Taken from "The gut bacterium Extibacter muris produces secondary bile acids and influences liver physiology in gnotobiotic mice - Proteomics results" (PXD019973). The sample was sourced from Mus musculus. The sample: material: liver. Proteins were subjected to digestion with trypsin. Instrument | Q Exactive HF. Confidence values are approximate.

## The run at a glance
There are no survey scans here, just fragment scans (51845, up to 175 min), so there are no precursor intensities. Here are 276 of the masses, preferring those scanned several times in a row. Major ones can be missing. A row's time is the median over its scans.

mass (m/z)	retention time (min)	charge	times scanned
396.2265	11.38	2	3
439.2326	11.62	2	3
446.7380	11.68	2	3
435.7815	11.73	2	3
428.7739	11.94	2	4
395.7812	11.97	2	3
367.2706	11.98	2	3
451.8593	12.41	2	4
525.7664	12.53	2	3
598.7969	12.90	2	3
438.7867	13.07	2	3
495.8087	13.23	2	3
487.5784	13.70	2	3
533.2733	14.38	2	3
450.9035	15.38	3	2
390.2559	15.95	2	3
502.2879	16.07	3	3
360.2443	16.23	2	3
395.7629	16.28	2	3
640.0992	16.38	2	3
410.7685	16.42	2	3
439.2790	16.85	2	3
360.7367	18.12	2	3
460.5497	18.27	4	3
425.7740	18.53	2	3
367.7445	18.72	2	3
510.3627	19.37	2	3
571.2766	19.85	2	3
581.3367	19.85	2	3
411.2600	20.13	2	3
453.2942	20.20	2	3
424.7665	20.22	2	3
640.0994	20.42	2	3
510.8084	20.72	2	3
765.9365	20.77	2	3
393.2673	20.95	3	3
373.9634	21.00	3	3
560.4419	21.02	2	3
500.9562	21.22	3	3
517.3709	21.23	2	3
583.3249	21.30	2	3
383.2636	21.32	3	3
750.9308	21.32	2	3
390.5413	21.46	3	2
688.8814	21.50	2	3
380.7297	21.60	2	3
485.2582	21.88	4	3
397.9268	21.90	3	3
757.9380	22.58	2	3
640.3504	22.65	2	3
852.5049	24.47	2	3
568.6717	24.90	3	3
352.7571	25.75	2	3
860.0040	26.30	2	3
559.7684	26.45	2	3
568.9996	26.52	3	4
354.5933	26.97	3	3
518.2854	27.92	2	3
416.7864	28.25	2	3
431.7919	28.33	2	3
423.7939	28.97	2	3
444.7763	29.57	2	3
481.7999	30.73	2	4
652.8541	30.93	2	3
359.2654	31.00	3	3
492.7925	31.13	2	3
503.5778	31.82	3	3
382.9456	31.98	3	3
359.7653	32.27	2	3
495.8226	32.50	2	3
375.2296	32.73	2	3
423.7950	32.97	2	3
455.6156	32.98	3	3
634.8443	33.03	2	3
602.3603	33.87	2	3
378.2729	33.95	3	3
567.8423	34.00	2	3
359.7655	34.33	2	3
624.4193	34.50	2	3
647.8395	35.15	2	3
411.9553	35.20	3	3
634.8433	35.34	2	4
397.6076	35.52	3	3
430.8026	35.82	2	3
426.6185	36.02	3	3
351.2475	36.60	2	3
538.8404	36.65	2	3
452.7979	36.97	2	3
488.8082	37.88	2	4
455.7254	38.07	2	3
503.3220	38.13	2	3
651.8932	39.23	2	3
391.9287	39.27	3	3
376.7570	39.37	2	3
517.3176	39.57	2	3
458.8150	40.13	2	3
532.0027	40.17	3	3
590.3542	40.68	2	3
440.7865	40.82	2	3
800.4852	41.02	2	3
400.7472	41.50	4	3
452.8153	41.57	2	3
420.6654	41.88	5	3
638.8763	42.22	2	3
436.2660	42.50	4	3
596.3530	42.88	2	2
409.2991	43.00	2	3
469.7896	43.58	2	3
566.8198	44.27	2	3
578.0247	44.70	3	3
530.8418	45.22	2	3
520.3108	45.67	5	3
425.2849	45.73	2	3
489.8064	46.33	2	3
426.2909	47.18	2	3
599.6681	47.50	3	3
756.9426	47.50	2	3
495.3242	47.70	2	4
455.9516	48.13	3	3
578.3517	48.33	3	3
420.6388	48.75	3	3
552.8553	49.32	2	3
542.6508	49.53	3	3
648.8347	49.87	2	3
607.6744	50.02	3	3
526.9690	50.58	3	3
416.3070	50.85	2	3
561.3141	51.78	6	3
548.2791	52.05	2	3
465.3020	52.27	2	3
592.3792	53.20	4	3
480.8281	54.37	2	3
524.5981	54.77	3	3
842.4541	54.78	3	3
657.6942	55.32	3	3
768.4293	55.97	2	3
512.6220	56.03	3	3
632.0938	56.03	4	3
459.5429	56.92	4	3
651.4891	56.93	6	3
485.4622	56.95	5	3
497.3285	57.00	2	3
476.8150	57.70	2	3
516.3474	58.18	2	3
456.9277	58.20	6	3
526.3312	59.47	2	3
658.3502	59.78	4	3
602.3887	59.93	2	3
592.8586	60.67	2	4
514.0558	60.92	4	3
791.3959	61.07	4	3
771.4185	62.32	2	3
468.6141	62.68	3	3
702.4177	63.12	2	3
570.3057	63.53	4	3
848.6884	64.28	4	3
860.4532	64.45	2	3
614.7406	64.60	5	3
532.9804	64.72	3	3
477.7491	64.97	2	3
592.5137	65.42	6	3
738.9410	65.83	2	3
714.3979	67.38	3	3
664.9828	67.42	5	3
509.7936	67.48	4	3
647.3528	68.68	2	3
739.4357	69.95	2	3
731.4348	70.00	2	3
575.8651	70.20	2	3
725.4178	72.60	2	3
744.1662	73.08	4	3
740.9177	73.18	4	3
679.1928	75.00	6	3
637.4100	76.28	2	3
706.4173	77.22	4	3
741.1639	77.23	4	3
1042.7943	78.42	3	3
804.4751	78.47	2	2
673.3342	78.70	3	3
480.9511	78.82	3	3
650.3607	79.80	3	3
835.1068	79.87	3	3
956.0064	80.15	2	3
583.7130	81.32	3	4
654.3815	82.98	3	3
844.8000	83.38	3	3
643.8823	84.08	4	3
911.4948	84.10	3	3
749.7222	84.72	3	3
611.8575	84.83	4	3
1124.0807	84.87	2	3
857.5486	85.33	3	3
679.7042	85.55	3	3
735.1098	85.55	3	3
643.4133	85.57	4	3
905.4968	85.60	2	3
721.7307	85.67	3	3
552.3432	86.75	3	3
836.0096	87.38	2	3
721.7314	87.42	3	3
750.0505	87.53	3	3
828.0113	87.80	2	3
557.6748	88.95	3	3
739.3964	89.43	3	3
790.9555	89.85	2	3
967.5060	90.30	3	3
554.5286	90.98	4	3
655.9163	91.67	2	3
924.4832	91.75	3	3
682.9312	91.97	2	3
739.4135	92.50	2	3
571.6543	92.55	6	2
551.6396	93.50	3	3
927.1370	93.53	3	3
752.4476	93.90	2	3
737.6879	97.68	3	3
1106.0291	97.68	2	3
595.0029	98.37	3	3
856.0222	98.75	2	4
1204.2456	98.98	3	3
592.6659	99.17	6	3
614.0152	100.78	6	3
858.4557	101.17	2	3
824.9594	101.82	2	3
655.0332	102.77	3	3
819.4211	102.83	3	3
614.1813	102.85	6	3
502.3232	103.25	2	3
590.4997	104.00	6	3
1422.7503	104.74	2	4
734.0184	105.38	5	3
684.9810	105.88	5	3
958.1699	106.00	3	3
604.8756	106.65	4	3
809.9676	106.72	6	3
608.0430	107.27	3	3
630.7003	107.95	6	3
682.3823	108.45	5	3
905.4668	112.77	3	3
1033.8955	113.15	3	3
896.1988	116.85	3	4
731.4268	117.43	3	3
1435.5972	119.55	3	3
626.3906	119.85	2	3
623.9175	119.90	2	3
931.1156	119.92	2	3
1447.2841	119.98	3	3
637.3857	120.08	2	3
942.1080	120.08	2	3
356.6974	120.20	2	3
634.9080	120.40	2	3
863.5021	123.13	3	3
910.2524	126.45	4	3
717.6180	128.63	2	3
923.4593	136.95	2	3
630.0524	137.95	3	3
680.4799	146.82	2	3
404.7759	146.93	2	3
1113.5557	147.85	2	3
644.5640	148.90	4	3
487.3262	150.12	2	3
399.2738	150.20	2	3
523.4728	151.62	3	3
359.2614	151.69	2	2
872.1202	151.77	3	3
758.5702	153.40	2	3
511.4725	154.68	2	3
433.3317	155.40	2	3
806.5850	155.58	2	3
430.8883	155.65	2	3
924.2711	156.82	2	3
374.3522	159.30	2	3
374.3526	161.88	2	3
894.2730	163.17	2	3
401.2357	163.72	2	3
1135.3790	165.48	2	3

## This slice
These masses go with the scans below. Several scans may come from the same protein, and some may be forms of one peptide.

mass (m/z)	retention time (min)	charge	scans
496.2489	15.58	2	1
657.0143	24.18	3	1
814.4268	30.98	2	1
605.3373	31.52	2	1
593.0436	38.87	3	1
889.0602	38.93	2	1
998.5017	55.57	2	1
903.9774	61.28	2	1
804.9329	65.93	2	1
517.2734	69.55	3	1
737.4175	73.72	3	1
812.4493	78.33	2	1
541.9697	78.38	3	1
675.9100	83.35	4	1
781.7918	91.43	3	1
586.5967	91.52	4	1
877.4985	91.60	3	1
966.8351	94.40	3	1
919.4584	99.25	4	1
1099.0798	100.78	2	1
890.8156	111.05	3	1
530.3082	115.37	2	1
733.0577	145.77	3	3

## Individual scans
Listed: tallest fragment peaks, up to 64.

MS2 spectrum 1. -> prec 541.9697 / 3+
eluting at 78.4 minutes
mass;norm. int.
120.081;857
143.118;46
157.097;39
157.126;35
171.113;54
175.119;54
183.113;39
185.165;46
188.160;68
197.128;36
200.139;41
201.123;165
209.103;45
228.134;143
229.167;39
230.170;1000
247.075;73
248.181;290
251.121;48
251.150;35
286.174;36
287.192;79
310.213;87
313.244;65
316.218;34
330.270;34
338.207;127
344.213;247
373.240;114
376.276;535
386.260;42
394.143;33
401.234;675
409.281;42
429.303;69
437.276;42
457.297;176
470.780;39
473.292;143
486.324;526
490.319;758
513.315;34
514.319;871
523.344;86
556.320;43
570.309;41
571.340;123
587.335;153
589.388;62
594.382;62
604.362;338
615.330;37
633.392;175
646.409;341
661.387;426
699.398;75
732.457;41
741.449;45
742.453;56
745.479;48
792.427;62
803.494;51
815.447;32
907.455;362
Best hit: (tmt)-GNLFMDINNK(tmt)
Match confidence: firm, 99%
Could also be: none
Protein: Kininogen-1 (Kng1, O08677)
Peaks accounted for: 230.17 [tag ion]; 514.32 [b(3)]; 120.08 [imm F]; 490.32 [y(2)]; 401.23 [b(2)]; 376.28 [y(1)]; 486.32 [a(3)]; 661.39 [b(4)]; 907.46 [b(6)]; 604.36 [y(3)]; 633.39 [a(4)]; 587.34 [y(3)-NH3]; 228.13 [int NL]; 473.29 [y(2)-NH3]; 373.24 [a(2)]; 287.19 [b(1)]; 247.08 [int MD]; 792.43 [b(5)]; 200.14 [int NL-CO]; 394.14 [int FMD]; 815.45 [y(5)-NH3]

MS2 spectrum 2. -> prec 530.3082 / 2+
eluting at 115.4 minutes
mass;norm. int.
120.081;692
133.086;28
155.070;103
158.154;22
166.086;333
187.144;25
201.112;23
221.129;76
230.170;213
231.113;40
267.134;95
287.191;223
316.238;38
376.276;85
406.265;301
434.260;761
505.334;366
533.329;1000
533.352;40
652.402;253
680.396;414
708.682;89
Best hit: (tmt)-GFVFITF
Match confidence: firm, 99%
Could also be: none
Protein: Heterogeneous nuclear ribonucleoprotein A/B (Hnrnpab, Q99020)
Peaks accounted for: 533.33 [b(3)]; 434.26 [b(2)]; 120.08 [imm F]; 680.40 [b(4)]; 505.33 [a(3)]; 166.09 [y(1)]; 406.27 [a(2)]; 652.40 [a(4)]; 287.19 [b(1)]; 230.17 [tag ion]; 267.13 [y(2)]

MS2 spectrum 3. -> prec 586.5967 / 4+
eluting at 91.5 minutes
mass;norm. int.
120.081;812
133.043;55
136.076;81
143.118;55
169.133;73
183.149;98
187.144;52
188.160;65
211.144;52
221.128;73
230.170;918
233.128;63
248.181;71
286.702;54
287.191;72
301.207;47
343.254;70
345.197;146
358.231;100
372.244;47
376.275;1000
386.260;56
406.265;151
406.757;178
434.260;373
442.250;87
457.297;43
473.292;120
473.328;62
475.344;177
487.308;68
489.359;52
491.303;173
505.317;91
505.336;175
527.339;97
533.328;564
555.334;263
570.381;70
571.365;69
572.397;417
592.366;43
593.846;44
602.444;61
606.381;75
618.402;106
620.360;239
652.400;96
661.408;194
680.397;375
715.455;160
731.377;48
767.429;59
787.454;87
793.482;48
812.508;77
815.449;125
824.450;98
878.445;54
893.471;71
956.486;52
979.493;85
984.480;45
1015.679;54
Against scan 2, this peptide measures about 1283.76 Da heavier. The peaks in common include scan 2's b(1), b(2), b(3) and b(4).
Best hit: (tmt)-GFVFITFK(tmt)EEDPVK(tmt)
Match confidence: firm, 99%
Could also be: none
Protein: Heterogeneous nuclear ribonucleoprotein A/B (Hnrnpab, Q99020)
Peaks accounted for: 376.28 [y(1)]; 230.17 [tag ion]; 120.08 [imm F]; 533.33 [b(3)]; 572.40 [y(3)]; 680.40 [b(4)]; 434.26 [b(2)]; 475.34 [y(2)]; 505.34 [a(3)]; 406.27 [a(2)]; 652.40 [a(4)]; 606.38 [int TFK(tmt)]; 287.19 [b(1)]; 487.31 [int K(tmt)E]; 767.43 [y(9)-NH3++]; 286.70 [y(3)++]; 793.48 [b(5)]; 731.38 [int K(tmt)EED]
Likely also present: (tmt)-AATFFGC(cam)IGIDK(tmt) (3+, m/z 586.66): 372.24 [b(2)]; 473.29 [b(3)]; 491.30 [y(2)]; 620.36 [b(4)]; 661.41 [y(4)]; 824.45 [b(6)]; 984.48 [b(7)]

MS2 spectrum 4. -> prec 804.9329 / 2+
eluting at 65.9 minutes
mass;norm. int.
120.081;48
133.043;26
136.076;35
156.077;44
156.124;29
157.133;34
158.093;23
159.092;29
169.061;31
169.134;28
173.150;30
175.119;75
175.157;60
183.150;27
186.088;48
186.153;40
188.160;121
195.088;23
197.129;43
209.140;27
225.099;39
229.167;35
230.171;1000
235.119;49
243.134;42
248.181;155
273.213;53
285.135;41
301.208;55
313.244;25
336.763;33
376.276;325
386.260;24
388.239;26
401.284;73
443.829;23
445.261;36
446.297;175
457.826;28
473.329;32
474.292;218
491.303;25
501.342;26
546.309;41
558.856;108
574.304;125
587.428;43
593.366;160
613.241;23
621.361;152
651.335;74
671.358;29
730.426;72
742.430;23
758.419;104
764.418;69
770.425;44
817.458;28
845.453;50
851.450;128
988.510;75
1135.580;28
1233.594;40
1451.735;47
Best hit: (tmt)-PFFHSLC(cam)DK(tmt)
Match confidence: firm, 99%
Could also be: none
Protein: Thioredoxin (Txn, P10639)
Peaks accounted for: 230.17 [tag ion]; 376.28 [y(1)]; 474.29 [b(2)]; 446.30 [a(2)]; 593.37 [a(3)]; 621.36 [b(3)]; 851.45 [y(5)]; 758.42 [b(4)]; 988.51 [y(6)]; 651.34 [y(3)]; 730.43 [a(4)]; 764.42 [y(4)]; 845.45 [b(5)]; 120.08 [imm F]; 1233.59 [b(8)]; 817.46 [a(5)]; 1135.58 [y(7)]; 133.04 [imm C(cam)]; 491.30 [y(2)]

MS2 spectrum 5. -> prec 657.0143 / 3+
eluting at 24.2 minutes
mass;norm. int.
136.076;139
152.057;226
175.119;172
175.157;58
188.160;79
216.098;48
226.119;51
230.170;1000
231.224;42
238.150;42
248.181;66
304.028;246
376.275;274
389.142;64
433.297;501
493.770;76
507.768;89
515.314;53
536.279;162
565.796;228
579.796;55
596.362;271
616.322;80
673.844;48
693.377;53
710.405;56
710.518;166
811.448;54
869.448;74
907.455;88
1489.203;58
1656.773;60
Best hit: (tmt)-GNR(me)GSGGGQGSTNYGK(tmt)
Match confidence: speculative, 35%
Could also be: none
Protein: Heterogeneous nuclear ribonucleoprotein A/B (Hnrnpab, Q99020), if the peptide is right
Peaks accounted for: 230.17 [tag ion]; 433.30 [y(2)]; 376.28 [y(1)]; 596.36 [y(3)]; 536.28 [b(10)++]; 136.08 [imm Y]; 507.77 [b(9)++]; 869.45 [b(8)-NH3]; 710.41 [y(4)]; 579.80 [b(11)++]; 811.45 [y(5)]; 693.38 [y(4)-NH3]

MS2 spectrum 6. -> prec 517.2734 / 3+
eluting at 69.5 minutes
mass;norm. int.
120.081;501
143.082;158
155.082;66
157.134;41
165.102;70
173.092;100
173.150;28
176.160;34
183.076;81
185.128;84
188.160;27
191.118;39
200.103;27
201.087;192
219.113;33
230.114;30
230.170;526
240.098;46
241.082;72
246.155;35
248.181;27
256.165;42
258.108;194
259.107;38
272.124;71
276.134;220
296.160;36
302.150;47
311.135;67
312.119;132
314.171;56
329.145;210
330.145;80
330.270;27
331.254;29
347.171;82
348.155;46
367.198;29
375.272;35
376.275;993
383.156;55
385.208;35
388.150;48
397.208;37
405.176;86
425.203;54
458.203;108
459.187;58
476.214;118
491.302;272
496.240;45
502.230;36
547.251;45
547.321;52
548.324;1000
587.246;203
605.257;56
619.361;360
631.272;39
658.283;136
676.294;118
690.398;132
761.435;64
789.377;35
Best hit: EAFQEALAAAGDK(tmt)
Match confidence: firm, 99%
Could also be: none
Protein: Thioredoxin (Txn, P10639)
Peaks accounted for: 548.32 [y(3)]; 376.28 [y(1)]; 230.17 [tag ion]; 120.08 [imm F]; 619.36 [y(4)]; 491.30 [y(2)]; 276.13 [int FQ]; 329.15 [int QEA]; 587.25 [b(5)-H2O]; 258.11 [int QE]; 201.09 [b(2)]; 143.08 [int AA]; 658.28 [b(6)-H2O]; 690.40 [y(5)]; 676.29 [b(6)]; 476.21 [b(4)]; 458.20 [b(4)-H2O]; 173.09 [a(2)]; 405.18 [int FQE]; 185.13 [int AL]; 347.17 [int AFQ]; 183.08 [b(2)-H2O]; 330.15 [b(3)-H2O]; 311.14 [int QEA-H2O]; 761.44 [y(6)]; 459.19 [b(4)-NH3]; 314.17 [int EAL]; 605.26 [b(5)]; 240.10 [int QE-H2O]; 348.16 [b(3)]; 256.17 [int ALA]; 157.13 [int AL-CO]; 191.12 [int AF-CO]; 296.16 [int EAL-H2O]; 789.38 [b(7)]; 246.16 [y(2)++]; 385.21 [int EALA]; 219.11 [int AF]; 230.11 [int QE-CO]; 200.10 [int AAG]

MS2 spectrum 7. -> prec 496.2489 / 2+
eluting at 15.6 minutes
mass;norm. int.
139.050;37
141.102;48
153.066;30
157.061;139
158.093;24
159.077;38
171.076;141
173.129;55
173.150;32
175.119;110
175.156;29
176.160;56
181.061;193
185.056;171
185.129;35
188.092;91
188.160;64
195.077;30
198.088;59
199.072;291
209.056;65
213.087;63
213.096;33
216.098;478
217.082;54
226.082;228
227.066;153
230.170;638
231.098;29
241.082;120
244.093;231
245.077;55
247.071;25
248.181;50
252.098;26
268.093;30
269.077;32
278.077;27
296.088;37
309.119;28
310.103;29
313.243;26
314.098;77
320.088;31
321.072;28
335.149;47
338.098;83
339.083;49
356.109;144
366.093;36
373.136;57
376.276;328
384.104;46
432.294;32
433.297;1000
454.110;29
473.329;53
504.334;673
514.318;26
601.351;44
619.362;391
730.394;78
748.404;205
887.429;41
Best hit: NEEDAGK(tmt)
Match confidence: firm, 98%
Could also be: none
Protein: Heterogeneous nuclear ribonucleoprotein A/B (Hnrnpab, Q99020)
Peaks accounted for: 433.30 [y(2)]; 504.33 [y(3)]; 230.17 [tag ion]; 216.10 [a(2)]; 619.36 [y(4)]; 376.28 [y(1)]; 244.09 [b(2)]; 226.08 [b(2)-H2O]; 748.40 [y(5)]; 227.07 [b(2)-NH3]; 356.11 [b(3)-NH3]; 730.39 [y(5)-H2O]; 373.14 [b(3)]; 245.08 [int ED]; 217.08 [int ED-CO]; 601.35 [y(4)-H2O]

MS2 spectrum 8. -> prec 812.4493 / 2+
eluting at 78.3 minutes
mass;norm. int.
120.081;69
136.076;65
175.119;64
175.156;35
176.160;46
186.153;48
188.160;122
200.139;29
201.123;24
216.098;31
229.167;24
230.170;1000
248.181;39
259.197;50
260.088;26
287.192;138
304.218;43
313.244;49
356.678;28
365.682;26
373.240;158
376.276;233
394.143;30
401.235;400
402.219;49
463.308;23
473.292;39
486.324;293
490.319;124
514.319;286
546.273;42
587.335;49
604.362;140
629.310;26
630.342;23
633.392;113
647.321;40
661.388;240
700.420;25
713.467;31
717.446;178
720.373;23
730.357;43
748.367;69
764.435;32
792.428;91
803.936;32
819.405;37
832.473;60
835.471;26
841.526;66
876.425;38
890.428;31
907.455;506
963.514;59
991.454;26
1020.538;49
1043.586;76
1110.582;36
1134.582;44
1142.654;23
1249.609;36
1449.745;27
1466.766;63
The same neutral mass as scan 1, in a different charge state and at about the same time. Shared peaks include that scan's b(2), b(3), b(4), b(5), b(6), y(1), y(2) and y(3).
Best hit: (tmt)-GNLFMDINNK(tmt)
Match confidence: firm, 99%
Could also be: none
Protein: Kininogen-1 (Kng1, O08677)
Peaks accounted for: 230.17 [tag ion]; 907.46 [b(6)]; 401.24 [b(2)]; 486.32 [a(3)]; 514.32 [b(3)]; 661.39 [b(4)]; 376.28 [y(1)]; 717.45 [y(4)]; 373.24 [a(2)]; 604.36 [y(3)]; 287.19 [b(1)]; 490.32 [y(2)]; 633.39 [a(4)]; 792.43 [b(5)]; 120.08 [imm F]; 832.47 [y(5)]; 963.51 [y(6)]; 259.20 [a(1)]; 587.34 [y(3)-NH3]; 1020.54 [b(7)]; 1134.58 [b(8)]; 473.29 [y(2)-NH3]; 1110.58 [y(7)]; 764.44 [a(5)]; 803.94 [p-NH3++]; 890.43 [b(6)-NH3]; 394.14 [int FMD]; 700.42 [y(4)-NH3]

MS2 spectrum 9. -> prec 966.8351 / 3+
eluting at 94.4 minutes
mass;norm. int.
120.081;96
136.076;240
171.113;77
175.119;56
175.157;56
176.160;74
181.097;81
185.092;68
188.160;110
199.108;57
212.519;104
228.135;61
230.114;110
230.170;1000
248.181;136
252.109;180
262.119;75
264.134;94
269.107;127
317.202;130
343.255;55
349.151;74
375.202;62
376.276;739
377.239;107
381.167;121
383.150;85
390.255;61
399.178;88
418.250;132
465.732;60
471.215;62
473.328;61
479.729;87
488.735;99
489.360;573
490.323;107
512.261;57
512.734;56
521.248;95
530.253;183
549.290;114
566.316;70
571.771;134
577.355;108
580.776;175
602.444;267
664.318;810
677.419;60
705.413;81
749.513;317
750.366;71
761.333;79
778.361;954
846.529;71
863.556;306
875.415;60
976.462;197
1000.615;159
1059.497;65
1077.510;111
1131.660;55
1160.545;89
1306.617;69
Best hit: (tmt)-STMDNPTTTQYANLMHNFILK(tmt)
Match confidence: firm, 99%
Could also be: none
Protein: Dynein light chain roadblock-type 1 (Dynlrb1, P62627)
Peaks accounted for: 230.17 [tag ion]; 778.36 [b(5)]; 664.32 [b(4)]; 376.28 [y(1)]; 489.36 [y(2)]; 749.51 [y(4)]; 863.56 [y(5)]; 602.44 [y(3)]; 136.08 [imm Y]; 976.46 [b(7)]; 252.11 [int HN]; 1000.62 [y(6)]; 418.25 [b(2)]; 317.20 [b(1)]; 269.11 [int MH]; 549.29 [b(3)]; 1077.51 [b(8)]; 230.11 [int TQ]; 120.08 [imm F]; 1160.55 [b(9)-H2O]; 399.18 [int HNF]; 383.15 [int MHN]; 181.10 [int PT-H2O]; 761.33 [b(5)-NH3]; 171.11 [int PT-CO]; 262.12 [int NF]; 349.15 [int YAN]; 846.53 [y(5)-NH3]; 750.37 [a(5)]; 1306.62 [b(10)]; 1059.50 [b(8)-H2O]; 375.20 [int NFI]; 228.14 [int NL]; 390.26 [a(2)]; 875.42 [b(6)]; 512.26 [int HNFI]; 199.11 [int PT]; 1131.66 [y(7)]

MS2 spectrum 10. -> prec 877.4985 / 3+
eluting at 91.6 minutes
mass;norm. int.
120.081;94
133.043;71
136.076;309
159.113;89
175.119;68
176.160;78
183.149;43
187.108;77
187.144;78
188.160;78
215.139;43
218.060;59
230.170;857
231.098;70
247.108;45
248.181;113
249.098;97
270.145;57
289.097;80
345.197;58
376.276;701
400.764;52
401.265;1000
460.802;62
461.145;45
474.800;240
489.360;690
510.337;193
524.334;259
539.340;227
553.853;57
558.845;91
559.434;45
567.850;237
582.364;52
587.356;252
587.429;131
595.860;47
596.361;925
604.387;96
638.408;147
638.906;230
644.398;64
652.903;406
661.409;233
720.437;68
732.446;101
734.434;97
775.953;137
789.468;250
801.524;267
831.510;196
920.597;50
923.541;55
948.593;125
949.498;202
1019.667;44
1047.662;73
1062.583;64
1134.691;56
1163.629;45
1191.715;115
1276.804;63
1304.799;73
Best hit: (tmt)-K(tmt)VDFVSGLYTLC(cam)GAGDIK(tmt)
Match confidence: firm, 99%
Could also be: none
Protein: Homogentisate 1,2-dioxygenase (Hgd, O09173)
Peaks accounted for: 401.27 [b(3)++]; 596.36 [b(7)++]; 230.17 [tag ion]; 376.28 [y(1)]; 489.36 [y(2)]; 652.90 [b(8)++]; 136.08 [imm Y]; 801.52 [b(3)]; 524.33 [b(5)++]; 587.36 [y(3)-NH3]; 789.47 [y(6)]; 474.80 [b(4)++]; 567.85 [b(6)++]; 661.41 [y(4)]; 949.50 [y(7)]; 775.95 [b(10)-H2O++]; 587.43 [b(1)]; 948.59 [b(4)]; 1191.72 [b(7)]; 732.45 [y(5)]; 734.43 [b(9)++]; 604.39 [y(3)]; 120.08 [imm F]; 558.85 [b(6)-H2O++]; 159.11 [int VS-CO]; 289.10 [int C(cam)GA]; 187.14 [int TL-CO]; 187.11 [int VS]; 1304.80 [b(8)]; 1047.66 [b(5)]; 133.04 [imm C(cam)]; 1062.58 [y(8)]; 1276.80 [a(8)]; 218.06 [int C(cam)G]; 1134.69 [b(6)]; 920.60 [a(4)]; 1163.63 [y(9)]; 559.43 [a(1)]; 1019.67 [a(5)]; 215.14 [int TL]

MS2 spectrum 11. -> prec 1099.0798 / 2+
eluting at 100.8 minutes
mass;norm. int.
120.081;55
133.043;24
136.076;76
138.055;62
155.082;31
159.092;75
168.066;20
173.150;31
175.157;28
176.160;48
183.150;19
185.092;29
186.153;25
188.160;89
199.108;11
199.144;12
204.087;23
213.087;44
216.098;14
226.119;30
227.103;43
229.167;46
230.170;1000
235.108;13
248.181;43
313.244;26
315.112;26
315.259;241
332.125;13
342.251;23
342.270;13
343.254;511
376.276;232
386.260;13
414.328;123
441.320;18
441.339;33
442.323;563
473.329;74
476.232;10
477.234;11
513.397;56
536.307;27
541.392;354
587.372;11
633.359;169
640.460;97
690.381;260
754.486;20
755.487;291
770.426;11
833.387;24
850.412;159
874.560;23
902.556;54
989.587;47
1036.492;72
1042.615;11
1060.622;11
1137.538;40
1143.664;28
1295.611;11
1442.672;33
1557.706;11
Best hit: (tmt)-LVVVDFSATWC(cam)GPC(cam)K(tmt)
Match confidence: firm, 99%
Could also be: none
Protein: Thioredoxin (Txn, P10639)
Peaks accounted for: 230.17 [tag ion]; 442.32 [b(2)]; 343.25 [b(1)]; 541.39 [b(3)]; 755.49 [b(5)]; 690.38 [y(4)]; 315.26 [a(1)]; 376.28 [y(1)]; 633.36 [y(3)]; 850.41 [y(5)]; 414.33 [a(2)]; 640.46 [b(4)]; 159.09 [imm W]; 1036.49 [y(6)]; 513.40 [a(3)]; 120.08 [imm F]; 902.56 [b(6)]; 989.59 [b(7)]; 1137.54 [y(7)]; 1442.67 [y(10)]; 155.08 [int GP]; 1143.66 [b(9)-H2O]; 536.31 [y(2)]; 315.11 [int C(cam)GP]; 833.39 [y(5)-NH3]; 133.04 [imm C(cam)]; 874.56 [a(6)]; 235.11 [int FS]; 199.14 [int VV]; 1295.61 [y(9)]; 1557.71 [y(11)]; 1042.62 [b(8)-H2O]; 1060.62 [b(8)]

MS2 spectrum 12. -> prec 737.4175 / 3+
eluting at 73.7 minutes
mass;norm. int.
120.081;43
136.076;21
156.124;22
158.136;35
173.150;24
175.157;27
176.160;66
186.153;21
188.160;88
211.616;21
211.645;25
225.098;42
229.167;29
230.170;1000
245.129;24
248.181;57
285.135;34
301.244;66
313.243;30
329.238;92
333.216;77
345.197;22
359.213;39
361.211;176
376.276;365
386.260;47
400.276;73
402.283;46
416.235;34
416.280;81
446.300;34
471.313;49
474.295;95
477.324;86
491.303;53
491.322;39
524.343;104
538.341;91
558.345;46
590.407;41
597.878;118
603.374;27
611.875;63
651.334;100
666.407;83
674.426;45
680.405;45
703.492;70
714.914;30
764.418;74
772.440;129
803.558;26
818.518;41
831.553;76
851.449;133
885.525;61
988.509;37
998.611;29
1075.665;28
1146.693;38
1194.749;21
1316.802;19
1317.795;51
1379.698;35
Compared with scan 4, the neutral mass is about 601.38 Da heavier. Recurring here: that scan's y(1), y(2), y(3), y(4), y(5) and y(6). Shifted by that mass: that scan's b(2) to 1075.67 (b(5) here).
Best hit: (tmt)-MIK(tmt)PFFHSLC(cam)DK(tmt)
Match confidence: firm, 99%
Could also be: none
Protein: Thioredoxin (Txn, P10639)
Peaks accounted for: 230.17 [tag ion]; 376.28 [y(1)]; 361.21 [b(1)]; 851.45 [y(5)]; 651.33 [y(3)]; 474.30 [b(2)]; 538.34 [b(5)++]; 416.28 [b(3)++]; 333.22 [a(1)]; 831.55 [b(3)]; 764.42 [y(4)]; 611.88 [b(6)++]; 491.30 [y(2)]; 680.41 [b(7)++]; 120.08 [imm F]; 988.51 [y(6)]; 1379.70 [y(9)]; 446.30 [a(2)]; 714.91 [b(8)-H2O++]; 1075.67 [b(5)]; 803.56 [a(3)]

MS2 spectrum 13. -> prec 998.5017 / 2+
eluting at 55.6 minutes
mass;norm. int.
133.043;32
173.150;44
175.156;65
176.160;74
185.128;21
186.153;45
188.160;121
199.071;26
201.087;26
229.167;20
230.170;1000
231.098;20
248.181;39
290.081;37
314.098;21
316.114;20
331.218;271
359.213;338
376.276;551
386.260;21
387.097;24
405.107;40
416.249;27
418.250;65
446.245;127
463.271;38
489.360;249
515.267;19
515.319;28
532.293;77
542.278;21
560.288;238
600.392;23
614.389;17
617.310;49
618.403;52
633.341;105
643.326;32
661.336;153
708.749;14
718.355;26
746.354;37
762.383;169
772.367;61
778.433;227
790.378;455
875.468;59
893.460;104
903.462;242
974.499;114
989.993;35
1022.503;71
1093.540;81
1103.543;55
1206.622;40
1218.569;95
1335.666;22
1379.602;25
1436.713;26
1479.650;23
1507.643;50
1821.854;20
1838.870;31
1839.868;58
Best hit: (tmt)-ESNTELAEDC(cam)EIK(tmt)
Match confidence: firm, 99%
Could also be: none
Protein: Kininogen-1 (Kng1, O08677)
Peaks accounted for: 230.17 [tag ion]; 376.28 [y(1)]; 790.38 [b(5)]; 359.21 [b(1)]; 331.22 [a(1)]; 489.36 [y(2)]; 903.46 [b(6)]; 560.29 [b(3)]; 778.43 [y(4)]; 762.38 [a(5)]; 661.34 [b(4)]; 446.25 [b(2)]; 974.50 [b(7)]; 633.34 [a(4)]; 893.46 [y(5)]; 1218.57 [b(9)]; 1093.54 [y(7)]; 532.29 [a(3)]; 1022.50 [y(6)]; 418.25 [a(2)]; 772.37 [b(5)-H2O]; 875.47 [a(6)]; 1103.54 [b(8)]; 618.40 [y(3)]; 1507.64 [b(11)]; 1206.62 [y(8)]; 405.11 [int EDC(cam)]; 290.08 [int C(cam)E]; 989.99 [p-NH3++]; 643.33 [b(4)-H2O]; 133.04 [imm C(cam)]; 201.09 [int AE]; 1436.71 [y(10)]; 387.10 [int EDC(cam)-H2O]; 1479.65 [a(11)]; 600.39 [y(3)-H2O]; 1335.67 [y(9)]; 542.28 [b(3)-H2O]; 185.13 [int LA]; 231.10 [int TE]; 316.11 [int AED]

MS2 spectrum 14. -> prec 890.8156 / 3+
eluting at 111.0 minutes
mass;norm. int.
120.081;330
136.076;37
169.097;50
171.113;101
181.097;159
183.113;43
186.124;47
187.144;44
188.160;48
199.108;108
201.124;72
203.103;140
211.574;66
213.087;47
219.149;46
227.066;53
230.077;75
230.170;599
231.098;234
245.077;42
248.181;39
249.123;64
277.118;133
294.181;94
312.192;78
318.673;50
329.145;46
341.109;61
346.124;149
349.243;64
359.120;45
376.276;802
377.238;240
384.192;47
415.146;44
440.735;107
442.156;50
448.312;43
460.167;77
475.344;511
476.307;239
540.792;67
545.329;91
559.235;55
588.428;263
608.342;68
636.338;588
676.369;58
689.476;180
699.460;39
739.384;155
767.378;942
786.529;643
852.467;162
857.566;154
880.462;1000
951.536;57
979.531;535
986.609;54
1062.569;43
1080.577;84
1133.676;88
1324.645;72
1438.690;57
Best hit: (tmt)-FVC(cam)MLVTEDNVFEAPTLVK(tmt)
Match confidence: firm, 99%
Could also be: none
Protein: CD166 antigen (Alcam, Q61490)
Peaks accounted for: 880.46 [b(5)]; 767.38 [b(4)]; 376.28 [y(1)]; 786.53 [y(5)]; 230.17 [tag ion]; 636.34 [b(3)]; 979.53 [b(6)]; 475.34 [y(2)]; 120.08 [imm F]; 588.43 [y(3)]; 377.24 [b(1)]; 476.31 [b(2)]; 231.10 [int TE]; 689.48 [y(4)]; 852.47 [a(5)]; 181.10 [int PT-H2O]; 739.38 [a(4)]; 857.57 [y(6)]; 346.12 [int TED]; 203.10 [int TE-CO]; 277.12 [int FE]; 199.11 [int PT]; 171.11 [int PT-CO]; 294.18 [int PTL-H2O]; 1133.68 [y(8)]; 1080.58 [b(7)]; 312.19 [int PTL]; 460.17 [int TEDN]; 230.08 [int DN]; 1324.65 [b(9)]; 201.12 [int VT]; 608.34 [a(3)]; 249.12 [int FE-CO]; 349.24 [a(1)]; 341.11 [int EDN-H2O]; 951.54 [a(6)]; 1438.69 [b(10)]; 986.61 [y(7)]; 227.07 [int ED-H2O]; 169.10 [int AP]; 213.09 [int TE-H2O]; 329.15 [int DNV]; 359.12 [int EDN]; 1062.57 [b(7)-H2O]; 183.11 [int VT-H2O]; 448.31 [a(2)]; 245.08 [int ED]

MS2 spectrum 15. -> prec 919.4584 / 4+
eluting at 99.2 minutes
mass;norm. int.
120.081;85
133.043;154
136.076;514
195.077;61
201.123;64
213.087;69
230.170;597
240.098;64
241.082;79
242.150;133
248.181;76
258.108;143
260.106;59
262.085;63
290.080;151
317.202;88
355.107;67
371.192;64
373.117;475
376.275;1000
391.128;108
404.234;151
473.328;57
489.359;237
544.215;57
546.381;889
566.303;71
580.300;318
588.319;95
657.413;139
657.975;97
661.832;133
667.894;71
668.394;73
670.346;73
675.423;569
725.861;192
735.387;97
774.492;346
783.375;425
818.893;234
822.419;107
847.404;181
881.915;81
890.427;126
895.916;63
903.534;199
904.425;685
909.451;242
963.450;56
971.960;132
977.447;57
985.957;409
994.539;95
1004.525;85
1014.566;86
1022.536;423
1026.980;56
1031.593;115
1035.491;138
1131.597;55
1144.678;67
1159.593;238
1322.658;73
Best hit: (tmt)-SSPSFSSLHYQDAGNYVC(cam)ETALQEVEGLK(tmt)
Match confidence: firm, 99%
Could also be: none
Protein: CD166 antigen (Alcam, Q61490)
Peaks accounted for: 376.28 [y(1)]; 546.38 [y(3)]; 904.43 [b(15)++]; 230.17 [tag ion]; 675.42 [y(4)]; 136.08 [imm Y]; 373.12 [int C(cam)ET-H2O]; 783.38 [b(12)++]; 1022.54 [b(8)]; 985.96 [b(16)++]; 774.49 [y(5)]; 580.30 [b(9)++]; 909.45 [b(7)]; 1159.59 [b(9)]; 489.36 [y(2)]; 818.89 [b(13)++]; 903.53 [y(6)]; 725.86 [b(11)++]; 847.40 [b(14)++]; 133.04 [imm C(cam)]; 290.08 [int C(cam)E]; 404.23 [b(2)]; 258.11 [int QE]; 657.41 [y(4)-H2O]; 1035.49 [b(17)++]; 661.83 [b(10)++]; 242.15 [int LQ]; 1031.59 [y(7)]; 391.13 [int C(cam)ET]; 822.42 [b(6)]; 735.39 [b(5)]; 994.54 [a(8)]; 588.32 [b(4)]; 317.20 [b(1)]; 1014.57 [y(7)-NH3]; 120.08 [imm F]; 1004.53 [b(8)-H2O]; 1322.66 [b(10)]; 1144.68 [y(8)]; 201.12 [int SL]; 371.19 [int LQE]; 240.10 [int QE-H2O]; 895.92 [b(15)-NH3++]; 262.09 [int C(cam)E-CO]; 260.11 [int VC(cam)]; 544.22 [int HYQD]; 977.45 [b(16)-NH3++]; 1026.98 [b(17)-NH3++]; 1131.60 [a(9)]

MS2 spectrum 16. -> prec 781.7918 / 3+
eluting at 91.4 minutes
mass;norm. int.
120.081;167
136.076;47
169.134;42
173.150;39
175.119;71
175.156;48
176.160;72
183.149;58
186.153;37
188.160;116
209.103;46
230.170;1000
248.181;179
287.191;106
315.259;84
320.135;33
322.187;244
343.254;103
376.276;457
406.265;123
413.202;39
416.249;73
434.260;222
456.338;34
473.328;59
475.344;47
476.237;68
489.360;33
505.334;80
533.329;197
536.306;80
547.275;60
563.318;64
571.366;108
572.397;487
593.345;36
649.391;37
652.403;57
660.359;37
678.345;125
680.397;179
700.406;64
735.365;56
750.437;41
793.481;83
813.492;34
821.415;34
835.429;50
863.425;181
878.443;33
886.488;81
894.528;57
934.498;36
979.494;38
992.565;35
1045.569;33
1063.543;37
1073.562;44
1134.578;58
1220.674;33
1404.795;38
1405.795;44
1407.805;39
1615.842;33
The same neutral mass as scan 3, at another charge and at about the same time. The peaks in common include that scan's b(1), b(2), b(3), b(4), b(5), y(1), y(2) and y(3).
Best hit: (tmt)-GFVFITFK(tmt)EEDPVK(tmt)
Match confidence: firm, 99%
Could also be: none
Protein: Heterogeneous nuclear ribonucleoprotein A/B (Hnrnpab, Q99020)
Peaks accounted for: 230.17 [tag ion]; 572.40 [y(3)]; 376.28 [y(1)]; 434.26 [b(2)]; 533.33 [b(3)]; 680.40 [b(4)]; 120.08 [imm F]; 406.27 [a(2)]; 287.19 [b(1)]; 793.48 [b(5)]; 886.49 [b(11)++]; 505.33 [a(3)]; 416.25 [b(2)-H2O]; 652.40 [a(4)]; 894.53 [b(6)]; 475.34 [y(2)]

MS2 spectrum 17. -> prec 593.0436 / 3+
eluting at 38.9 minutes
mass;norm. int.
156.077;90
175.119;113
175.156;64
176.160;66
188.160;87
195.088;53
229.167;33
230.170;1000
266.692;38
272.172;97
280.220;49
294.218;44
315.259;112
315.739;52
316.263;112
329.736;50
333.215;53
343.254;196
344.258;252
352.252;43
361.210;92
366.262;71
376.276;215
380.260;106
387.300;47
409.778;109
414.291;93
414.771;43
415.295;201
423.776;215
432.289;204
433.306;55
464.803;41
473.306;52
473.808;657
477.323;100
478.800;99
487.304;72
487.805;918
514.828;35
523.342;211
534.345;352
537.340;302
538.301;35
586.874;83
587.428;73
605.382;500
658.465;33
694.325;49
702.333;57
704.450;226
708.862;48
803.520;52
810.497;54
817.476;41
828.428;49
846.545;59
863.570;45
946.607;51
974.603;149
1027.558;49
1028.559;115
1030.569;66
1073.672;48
Best hit: (tmt)-K(tmt)ATSQVVAGTK(tmt)
Match confidence: firm, 99%
Could also be: none
Protein: Kininogen-1 (Kng1, O08677)
Peaks accounted for: 230.17 [tag ion]; 487.81 [b(5)++]; 605.38 [y(4)]; 534.35 [y(3)]; 537.34 [b(6)++]; 704.45 [y(5)]; 376.28 [y(1)]; 423.78 [b(4)++]; 974.60 [b(5)]; 380.26 [b(3)++]; 477.32 [y(2)]; 478.80 [b(5)-H2O++]; 586.87 [b(7)++]; 587.43 [b(1)]; 846.55 [b(4)]; 803.52 [y(6)]; 946.61 [a(5)]; 329.74 [b(2)++]; 1073.67 [b(6)]; 294.22 [b(1)++]; 414.77 [b(4)-H2O++]; 658.47 [b(2)]

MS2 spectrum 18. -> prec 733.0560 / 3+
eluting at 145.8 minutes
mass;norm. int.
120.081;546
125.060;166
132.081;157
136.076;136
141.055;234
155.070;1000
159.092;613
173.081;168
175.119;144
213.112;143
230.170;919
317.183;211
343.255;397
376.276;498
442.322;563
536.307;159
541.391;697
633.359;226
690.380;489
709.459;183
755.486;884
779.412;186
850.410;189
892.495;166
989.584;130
The same neutral mass as scan 11, in a different charge state, but 45 min later. The peaks in common include scan 11's b(3), b(5), b(7), y(1), y(2), y(3), y(4) and y(5).
Best hit: (tmt)-LVVVDFSATWC(cam)GPC(cam)K(tmt)
Match confidence: firm, 99%
Could also be: none
Protein: Thioredoxin (Txn, P10639)
Peaks accounted for: 230.17 [tag ion]; 755.49 [b(5)]; 541.39 [b(3)]; 159.09 [imm W]; 442.32 [b(2)]; 120.08 [imm F]; 376.28 [y(1)]; 690.38 [y(4)]; 343.26 [b(1)]; 633.36 [y(3)]; 317.18 [y(3)++]; 850.41 [y(5)]; 536.31 [y(2)]; 989.58 [b(7)]

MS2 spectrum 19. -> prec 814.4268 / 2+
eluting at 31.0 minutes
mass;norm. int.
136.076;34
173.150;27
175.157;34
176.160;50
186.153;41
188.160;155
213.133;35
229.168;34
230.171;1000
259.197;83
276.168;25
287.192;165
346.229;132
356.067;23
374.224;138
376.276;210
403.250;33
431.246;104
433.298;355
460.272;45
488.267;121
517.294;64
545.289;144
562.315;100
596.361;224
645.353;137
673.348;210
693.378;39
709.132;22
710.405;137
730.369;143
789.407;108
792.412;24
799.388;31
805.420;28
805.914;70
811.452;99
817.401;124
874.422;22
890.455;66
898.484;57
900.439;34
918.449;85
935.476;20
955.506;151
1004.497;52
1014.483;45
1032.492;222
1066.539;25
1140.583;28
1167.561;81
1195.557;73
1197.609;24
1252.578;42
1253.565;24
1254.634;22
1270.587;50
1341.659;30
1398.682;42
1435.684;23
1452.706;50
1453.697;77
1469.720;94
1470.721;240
Best hit: (tmt)-GSGGGQGSTNYGK(tmt)
Match confidence: firm, 99%
Could also be: none
Protein: Heterogeneous nuclear ribonucleoprotein A/B (Hnrnpab, Q99020)
Peaks accounted for: 230.17 [tag ion]; 433.30 [y(2)]; 596.36 [y(3)]; 1032.49 [b(10)]; 376.28 [y(1)]; 673.35 [b(6)]; 287.19 [b(1)]; 955.51 [y(7)]; 545.29 [b(5)]; 730.37 [b(7)]; 374.22 [b(2)]; 710.41 [y(4)]; 645.35 [a(6)]; 346.23 [a(2)]; 817.40 [b(8)]; 488.27 [b(4)]; 789.41 [a(8)]; 431.25 [b(3)]; 811.45 [y(5)]; 918.45 [b(9)]; 259.20 [a(1)]; 1167.56 [a(11)]; 1195.56 [b(11)]; 805.91 [p-NH3++]; 890.46 [a(9)]; 517.29 [a(5)]; 898.48 [y(6)]; 1004.50 [a(10)]; 1014.48 [b(10)-H2O]; 460.27 [a(4)]; 1252.58 [b(12)]; 693.38 [y(4)-NH3]; 900.44 [b(9)-H2O]; 136.08 [imm Y]; 403.25 [a(3)]; 799.39 [b(8)-H2O]; 1341.66 [y(12)]; 805.42 [p-H2O++]; 1140.58 [y(9)]; 1066.54 [y(8)-NH3]; 1197.61 [y(10)]; 1254.63 [y(11)]

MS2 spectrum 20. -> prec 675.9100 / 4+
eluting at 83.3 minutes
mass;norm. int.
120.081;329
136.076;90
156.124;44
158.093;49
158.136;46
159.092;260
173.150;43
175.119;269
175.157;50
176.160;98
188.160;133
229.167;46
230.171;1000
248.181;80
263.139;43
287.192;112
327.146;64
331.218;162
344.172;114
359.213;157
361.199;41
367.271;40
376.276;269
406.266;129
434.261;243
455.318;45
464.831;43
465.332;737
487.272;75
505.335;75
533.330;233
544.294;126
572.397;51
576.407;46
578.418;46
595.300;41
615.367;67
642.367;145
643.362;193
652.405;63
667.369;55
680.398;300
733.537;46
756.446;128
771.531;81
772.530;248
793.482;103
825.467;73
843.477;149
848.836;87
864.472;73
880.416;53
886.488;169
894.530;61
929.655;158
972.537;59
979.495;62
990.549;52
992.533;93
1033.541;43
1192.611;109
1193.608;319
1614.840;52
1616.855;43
Relative to scan 3, this peptide measures about 357.25 Da heavier. Shared peaks include that scan's b(1), b(2), b(3), b(4), b(5) and y(1). Moved by the same mass, divided by the ion's charge: scan 3's y(3) to 929.66 (y(4) here), y(3)++ to 465.33 (y(4)++ here).
Best hit: (tmt)-GFVFITFK(tmt)EEDPVK(tmt)K(tmt)
Match confidence: firm, 99%
Could also be: none
Protein: Heterogeneous nuclear ribonucleoprotein A/B (Hnrnpab, Q99020)
Peaks accounted for: 230.17 [tag ion]; 465.33 [y(4)++]; 120.08 [imm F]; 680.40 [b(4)]; 376.28 [y(1)]; 434.26 [b(2)]; 533.33 [b(3)]; 886.49 [b(11)++]; 929.66 [y(4)]; 406.27 [a(2)]; 287.19 [b(1)]; 793.48 [b(5)]; 505.34 [a(3)]; 652.41 [a(4)]; 894.53 [b(6)]; 733.54 [y(2)]; 367.27 [y(2)++]
Likely also present: (tmt)-EQGVLSFWR (2+, m/z 675.87): 175.12 [y(1)]; 361.20 [y(2)]; 487.27 [b(2)]; 544.29 [b(3)]; 595.30 [y(4)]; 643.36 [b(4)]; 756.45 [b(5)]; 843.48 [b(6)]; 864.47 [y(7)]; 990.55 [b(7)]; 992.53 [y(8)]

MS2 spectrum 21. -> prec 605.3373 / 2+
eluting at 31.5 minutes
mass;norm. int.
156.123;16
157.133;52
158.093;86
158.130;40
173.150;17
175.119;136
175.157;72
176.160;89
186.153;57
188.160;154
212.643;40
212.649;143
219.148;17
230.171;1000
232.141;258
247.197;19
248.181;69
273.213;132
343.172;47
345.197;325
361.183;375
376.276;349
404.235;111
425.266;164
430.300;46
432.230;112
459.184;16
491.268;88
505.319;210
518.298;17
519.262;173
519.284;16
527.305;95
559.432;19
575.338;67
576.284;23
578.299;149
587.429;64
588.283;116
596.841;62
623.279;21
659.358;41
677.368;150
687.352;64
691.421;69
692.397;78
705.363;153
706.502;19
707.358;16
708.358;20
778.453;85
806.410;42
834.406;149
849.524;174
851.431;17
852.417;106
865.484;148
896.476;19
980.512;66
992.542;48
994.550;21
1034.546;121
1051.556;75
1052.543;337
Best hit: (tmt)-DSSSVEK(tmt)
Match confidence: firm, 98%
Could also be: none
Protein: Heterogeneous nuclear ribonucleoprotein A/B (Hnrnpab, Q99020)
Peaks accounted for: 230.17 [tag ion]; 376.28 [y(1)]; 345.20 [b(1)]; 505.32 [y(2)]; 519.26 [b(3)]; 705.36 [b(5)]; 677.37 [a(5)]; 834.41 [b(6)]; 865.48 [y(6)]; 588.28 [b(4)-H2O]; 432.23 [b(2)]; 404.24 [a(2)]; 491.27 [a(3)]; 778.45 [y(5)]; 691.42 [y(4)]; 687.35 [b(5)-H2O]; 806.41 [a(6)]

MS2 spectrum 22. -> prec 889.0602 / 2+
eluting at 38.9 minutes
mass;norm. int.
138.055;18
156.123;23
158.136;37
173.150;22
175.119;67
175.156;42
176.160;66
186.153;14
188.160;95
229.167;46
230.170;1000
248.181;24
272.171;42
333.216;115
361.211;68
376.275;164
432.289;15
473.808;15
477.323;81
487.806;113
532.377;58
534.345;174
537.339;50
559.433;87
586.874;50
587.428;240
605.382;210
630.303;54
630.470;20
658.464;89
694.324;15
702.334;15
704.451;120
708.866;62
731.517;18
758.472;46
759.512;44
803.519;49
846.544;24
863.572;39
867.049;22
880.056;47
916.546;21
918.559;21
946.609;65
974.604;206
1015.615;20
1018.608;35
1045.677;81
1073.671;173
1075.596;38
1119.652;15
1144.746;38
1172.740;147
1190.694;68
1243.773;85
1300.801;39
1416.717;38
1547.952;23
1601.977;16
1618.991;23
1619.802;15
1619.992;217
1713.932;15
The same neutral mass as scan 17, in a different charge state and at about the same time. Recurring here: that scan's b(6)++, b(7)++, y(1), y(2), y(3), y(4), y(5) and y(6).
Best hit: (tmt)-K(tmt)ATSQVVAGTK(tmt)
Match confidence: firm, 99%
Could also be: none
Protein: Kininogen-1 (Kng1, O08677)
Peaks accounted for: 230.17 [tag ion]; 587.43 [b(1)]; 605.38 [y(4)]; 974.60 [b(5)]; 534.35 [y(3)]; 1073.67 [b(6)]; 376.28 [y(1)]; 1172.74 [b(7)]; 704.45 [y(5)]; 487.81 [b(5)++]; 658.46 [b(2)]; 559.43 [a(1)]; 1243.77 [b(8)]; 1045.68 [a(6)]; 477.32 [y(2)]; 1190.69 [y(10)]; 946.61 [a(5)]; 537.34 [b(6)++]; 586.87 [b(7)++]; 803.52 [y(6)]; 880.06 [p-H2O++]; 759.51 [b(3)]; 1300.80 [b(9)]; 1144.75 [a(7)]; 1018.61 [y(8)]; 846.54 [b(4)]; 630.47 [a(2)]; 731.52 [a(3)]; 1119.65 [y(9)]

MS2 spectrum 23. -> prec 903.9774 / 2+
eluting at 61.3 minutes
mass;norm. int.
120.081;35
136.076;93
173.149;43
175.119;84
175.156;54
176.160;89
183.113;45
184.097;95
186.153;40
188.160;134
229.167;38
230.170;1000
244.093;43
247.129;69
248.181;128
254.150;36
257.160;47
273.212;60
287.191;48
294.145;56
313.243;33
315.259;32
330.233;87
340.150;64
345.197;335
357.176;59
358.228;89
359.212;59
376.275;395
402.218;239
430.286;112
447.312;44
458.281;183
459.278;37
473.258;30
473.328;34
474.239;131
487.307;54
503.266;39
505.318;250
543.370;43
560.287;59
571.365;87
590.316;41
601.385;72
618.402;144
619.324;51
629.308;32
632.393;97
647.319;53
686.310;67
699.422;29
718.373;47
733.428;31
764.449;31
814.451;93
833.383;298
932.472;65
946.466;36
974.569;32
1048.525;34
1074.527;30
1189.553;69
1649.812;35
Best hit: (tmt)-GDTGSADIQDLEK(tmt)
Match confidence: firm, 99%
Could also be: none
Protein: Signal recognition particle receptor subunit beta (Srprb, P47758)
Peaks accounted for: 230.17 [tag ion]; 376.28 [y(1)]; 833.38 [b(7)]; 505.32 [y(2)]; 402.22 [b(2)]; 618.40 [y(3)]; 1189.55 [b(10)]; 560.29 [b(4)]; 357.18 [int DIQ]; 487.31 [y(2)-H2O]; 647.32 [b(5)]; 619.32 [a(5)]; 287.19 [b(1)]; 503.27 [b(3)]; 946.47 [b(8)]; 629.31 [b(5)-H2O]; 974.57 [y(6)]; 733.43 [y(4)]; 1074.53 [b(9)]

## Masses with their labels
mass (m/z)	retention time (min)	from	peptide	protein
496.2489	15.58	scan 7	NEEDAGK(tmt)	Hnrnpab
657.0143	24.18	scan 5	(tmt)-GNR(me)GSGGGQGSTNYGK(tmt) (only a guess)	Hnrnpab, if the peptide is right
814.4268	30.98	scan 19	(tmt)-GSGGGQGSTNYGK(tmt)	Hnrnpab
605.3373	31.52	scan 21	(tmt)-DSSSVEK(tmt)	Hnrnpab
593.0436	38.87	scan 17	(tmt)-K(tmt)ATSQVVAGTK(tmt)	Kng1
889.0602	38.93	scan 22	(tmt)-K(tmt)ATSQVVAGTK(tmt)	Kng1
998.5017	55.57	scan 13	(tmt)-ESNTELAEDC(cam)EIK(tmt)	Kng1
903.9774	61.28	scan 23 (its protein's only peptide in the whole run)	(tmt)-GDTGSADIQDLEK(tmt)	Srprb (rests on one peptide)
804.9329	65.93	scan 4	(tmt)-PFFHSLC(cam)DK(tmt)	Txn
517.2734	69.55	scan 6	EAFQEALAAAGDK(tmt)	Txn
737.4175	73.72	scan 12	(tmt)-MIK(tmt)PFFHSLC(cam)DK(tmt)	Txn
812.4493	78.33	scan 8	(tmt)-GNLFMDINNK(tmt)	Kng1
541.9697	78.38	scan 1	(tmt)-GNLFMDINNK(tmt)	Kng1
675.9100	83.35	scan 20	(tmt)-GFVFITFK(tmt)EEDPVK(tmt)K(tmt)	Hnrnpab
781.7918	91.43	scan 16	(tmt)-GFVFITFK(tmt)EEDPVK(tmt)	Hnrnpab
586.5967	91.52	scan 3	(tmt)-GFVFITFK(tmt)EEDPVK(tmt)	Hnrnpab
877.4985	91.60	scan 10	(tmt)-K(tmt)VDFVSGLYTLC(cam)GAGDIK(tmt)	Hgd
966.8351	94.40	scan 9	(tmt)-STMDNPTTTQYANLMHNFILK(tmt)	Dynlrb1
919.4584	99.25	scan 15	(tmt)-SSPSFSSLHYQDAGNYVC(cam)ETALQEVEGLK(tmt)	Alcam
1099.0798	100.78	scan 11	(tmt)-LVVVDFSATWC(cam)GPC(cam)K(tmt)	Txn
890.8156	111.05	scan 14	(tmt)-FVC(cam)MLVTEDNVFEAPTLVK(tmt)	Alcam
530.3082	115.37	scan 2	(tmt)-GFVFITF	Hnrnpab
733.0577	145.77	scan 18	(tmt)-LVVVDFSATWC(cam)GPC(cam)K(tmt)	Txn

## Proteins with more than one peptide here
- Scans 1, 8, 13, 17 and 22: 3 peptides of Kininogen-1 (Kng1, O08677). These scans cover residues 230-239, 305-315 and 330-342 of its 661 residues.
- Scans 2, 3, 7, 16, 19, 20 and 21: 6 peptides of Heterogeneous nuclear ribonucleoprotein A/B (Hnrnpab, Q99020). These scans cover residues 70-76, 125-131, 201-215 and 259-271 of its 285 residues. Scan 5 may belong here too.
- Scans 4, 6, 11, 12 and 18: 4 peptides of Thioredoxin (Txn, P10639). These scans cover residues 9-48 of its 105 residues.
- Scans 14 and 15: 2 peptides of CD166 antigen (Alcam, Q61490). These scans cover residues 111-129 and 375-403 of its 583 residues.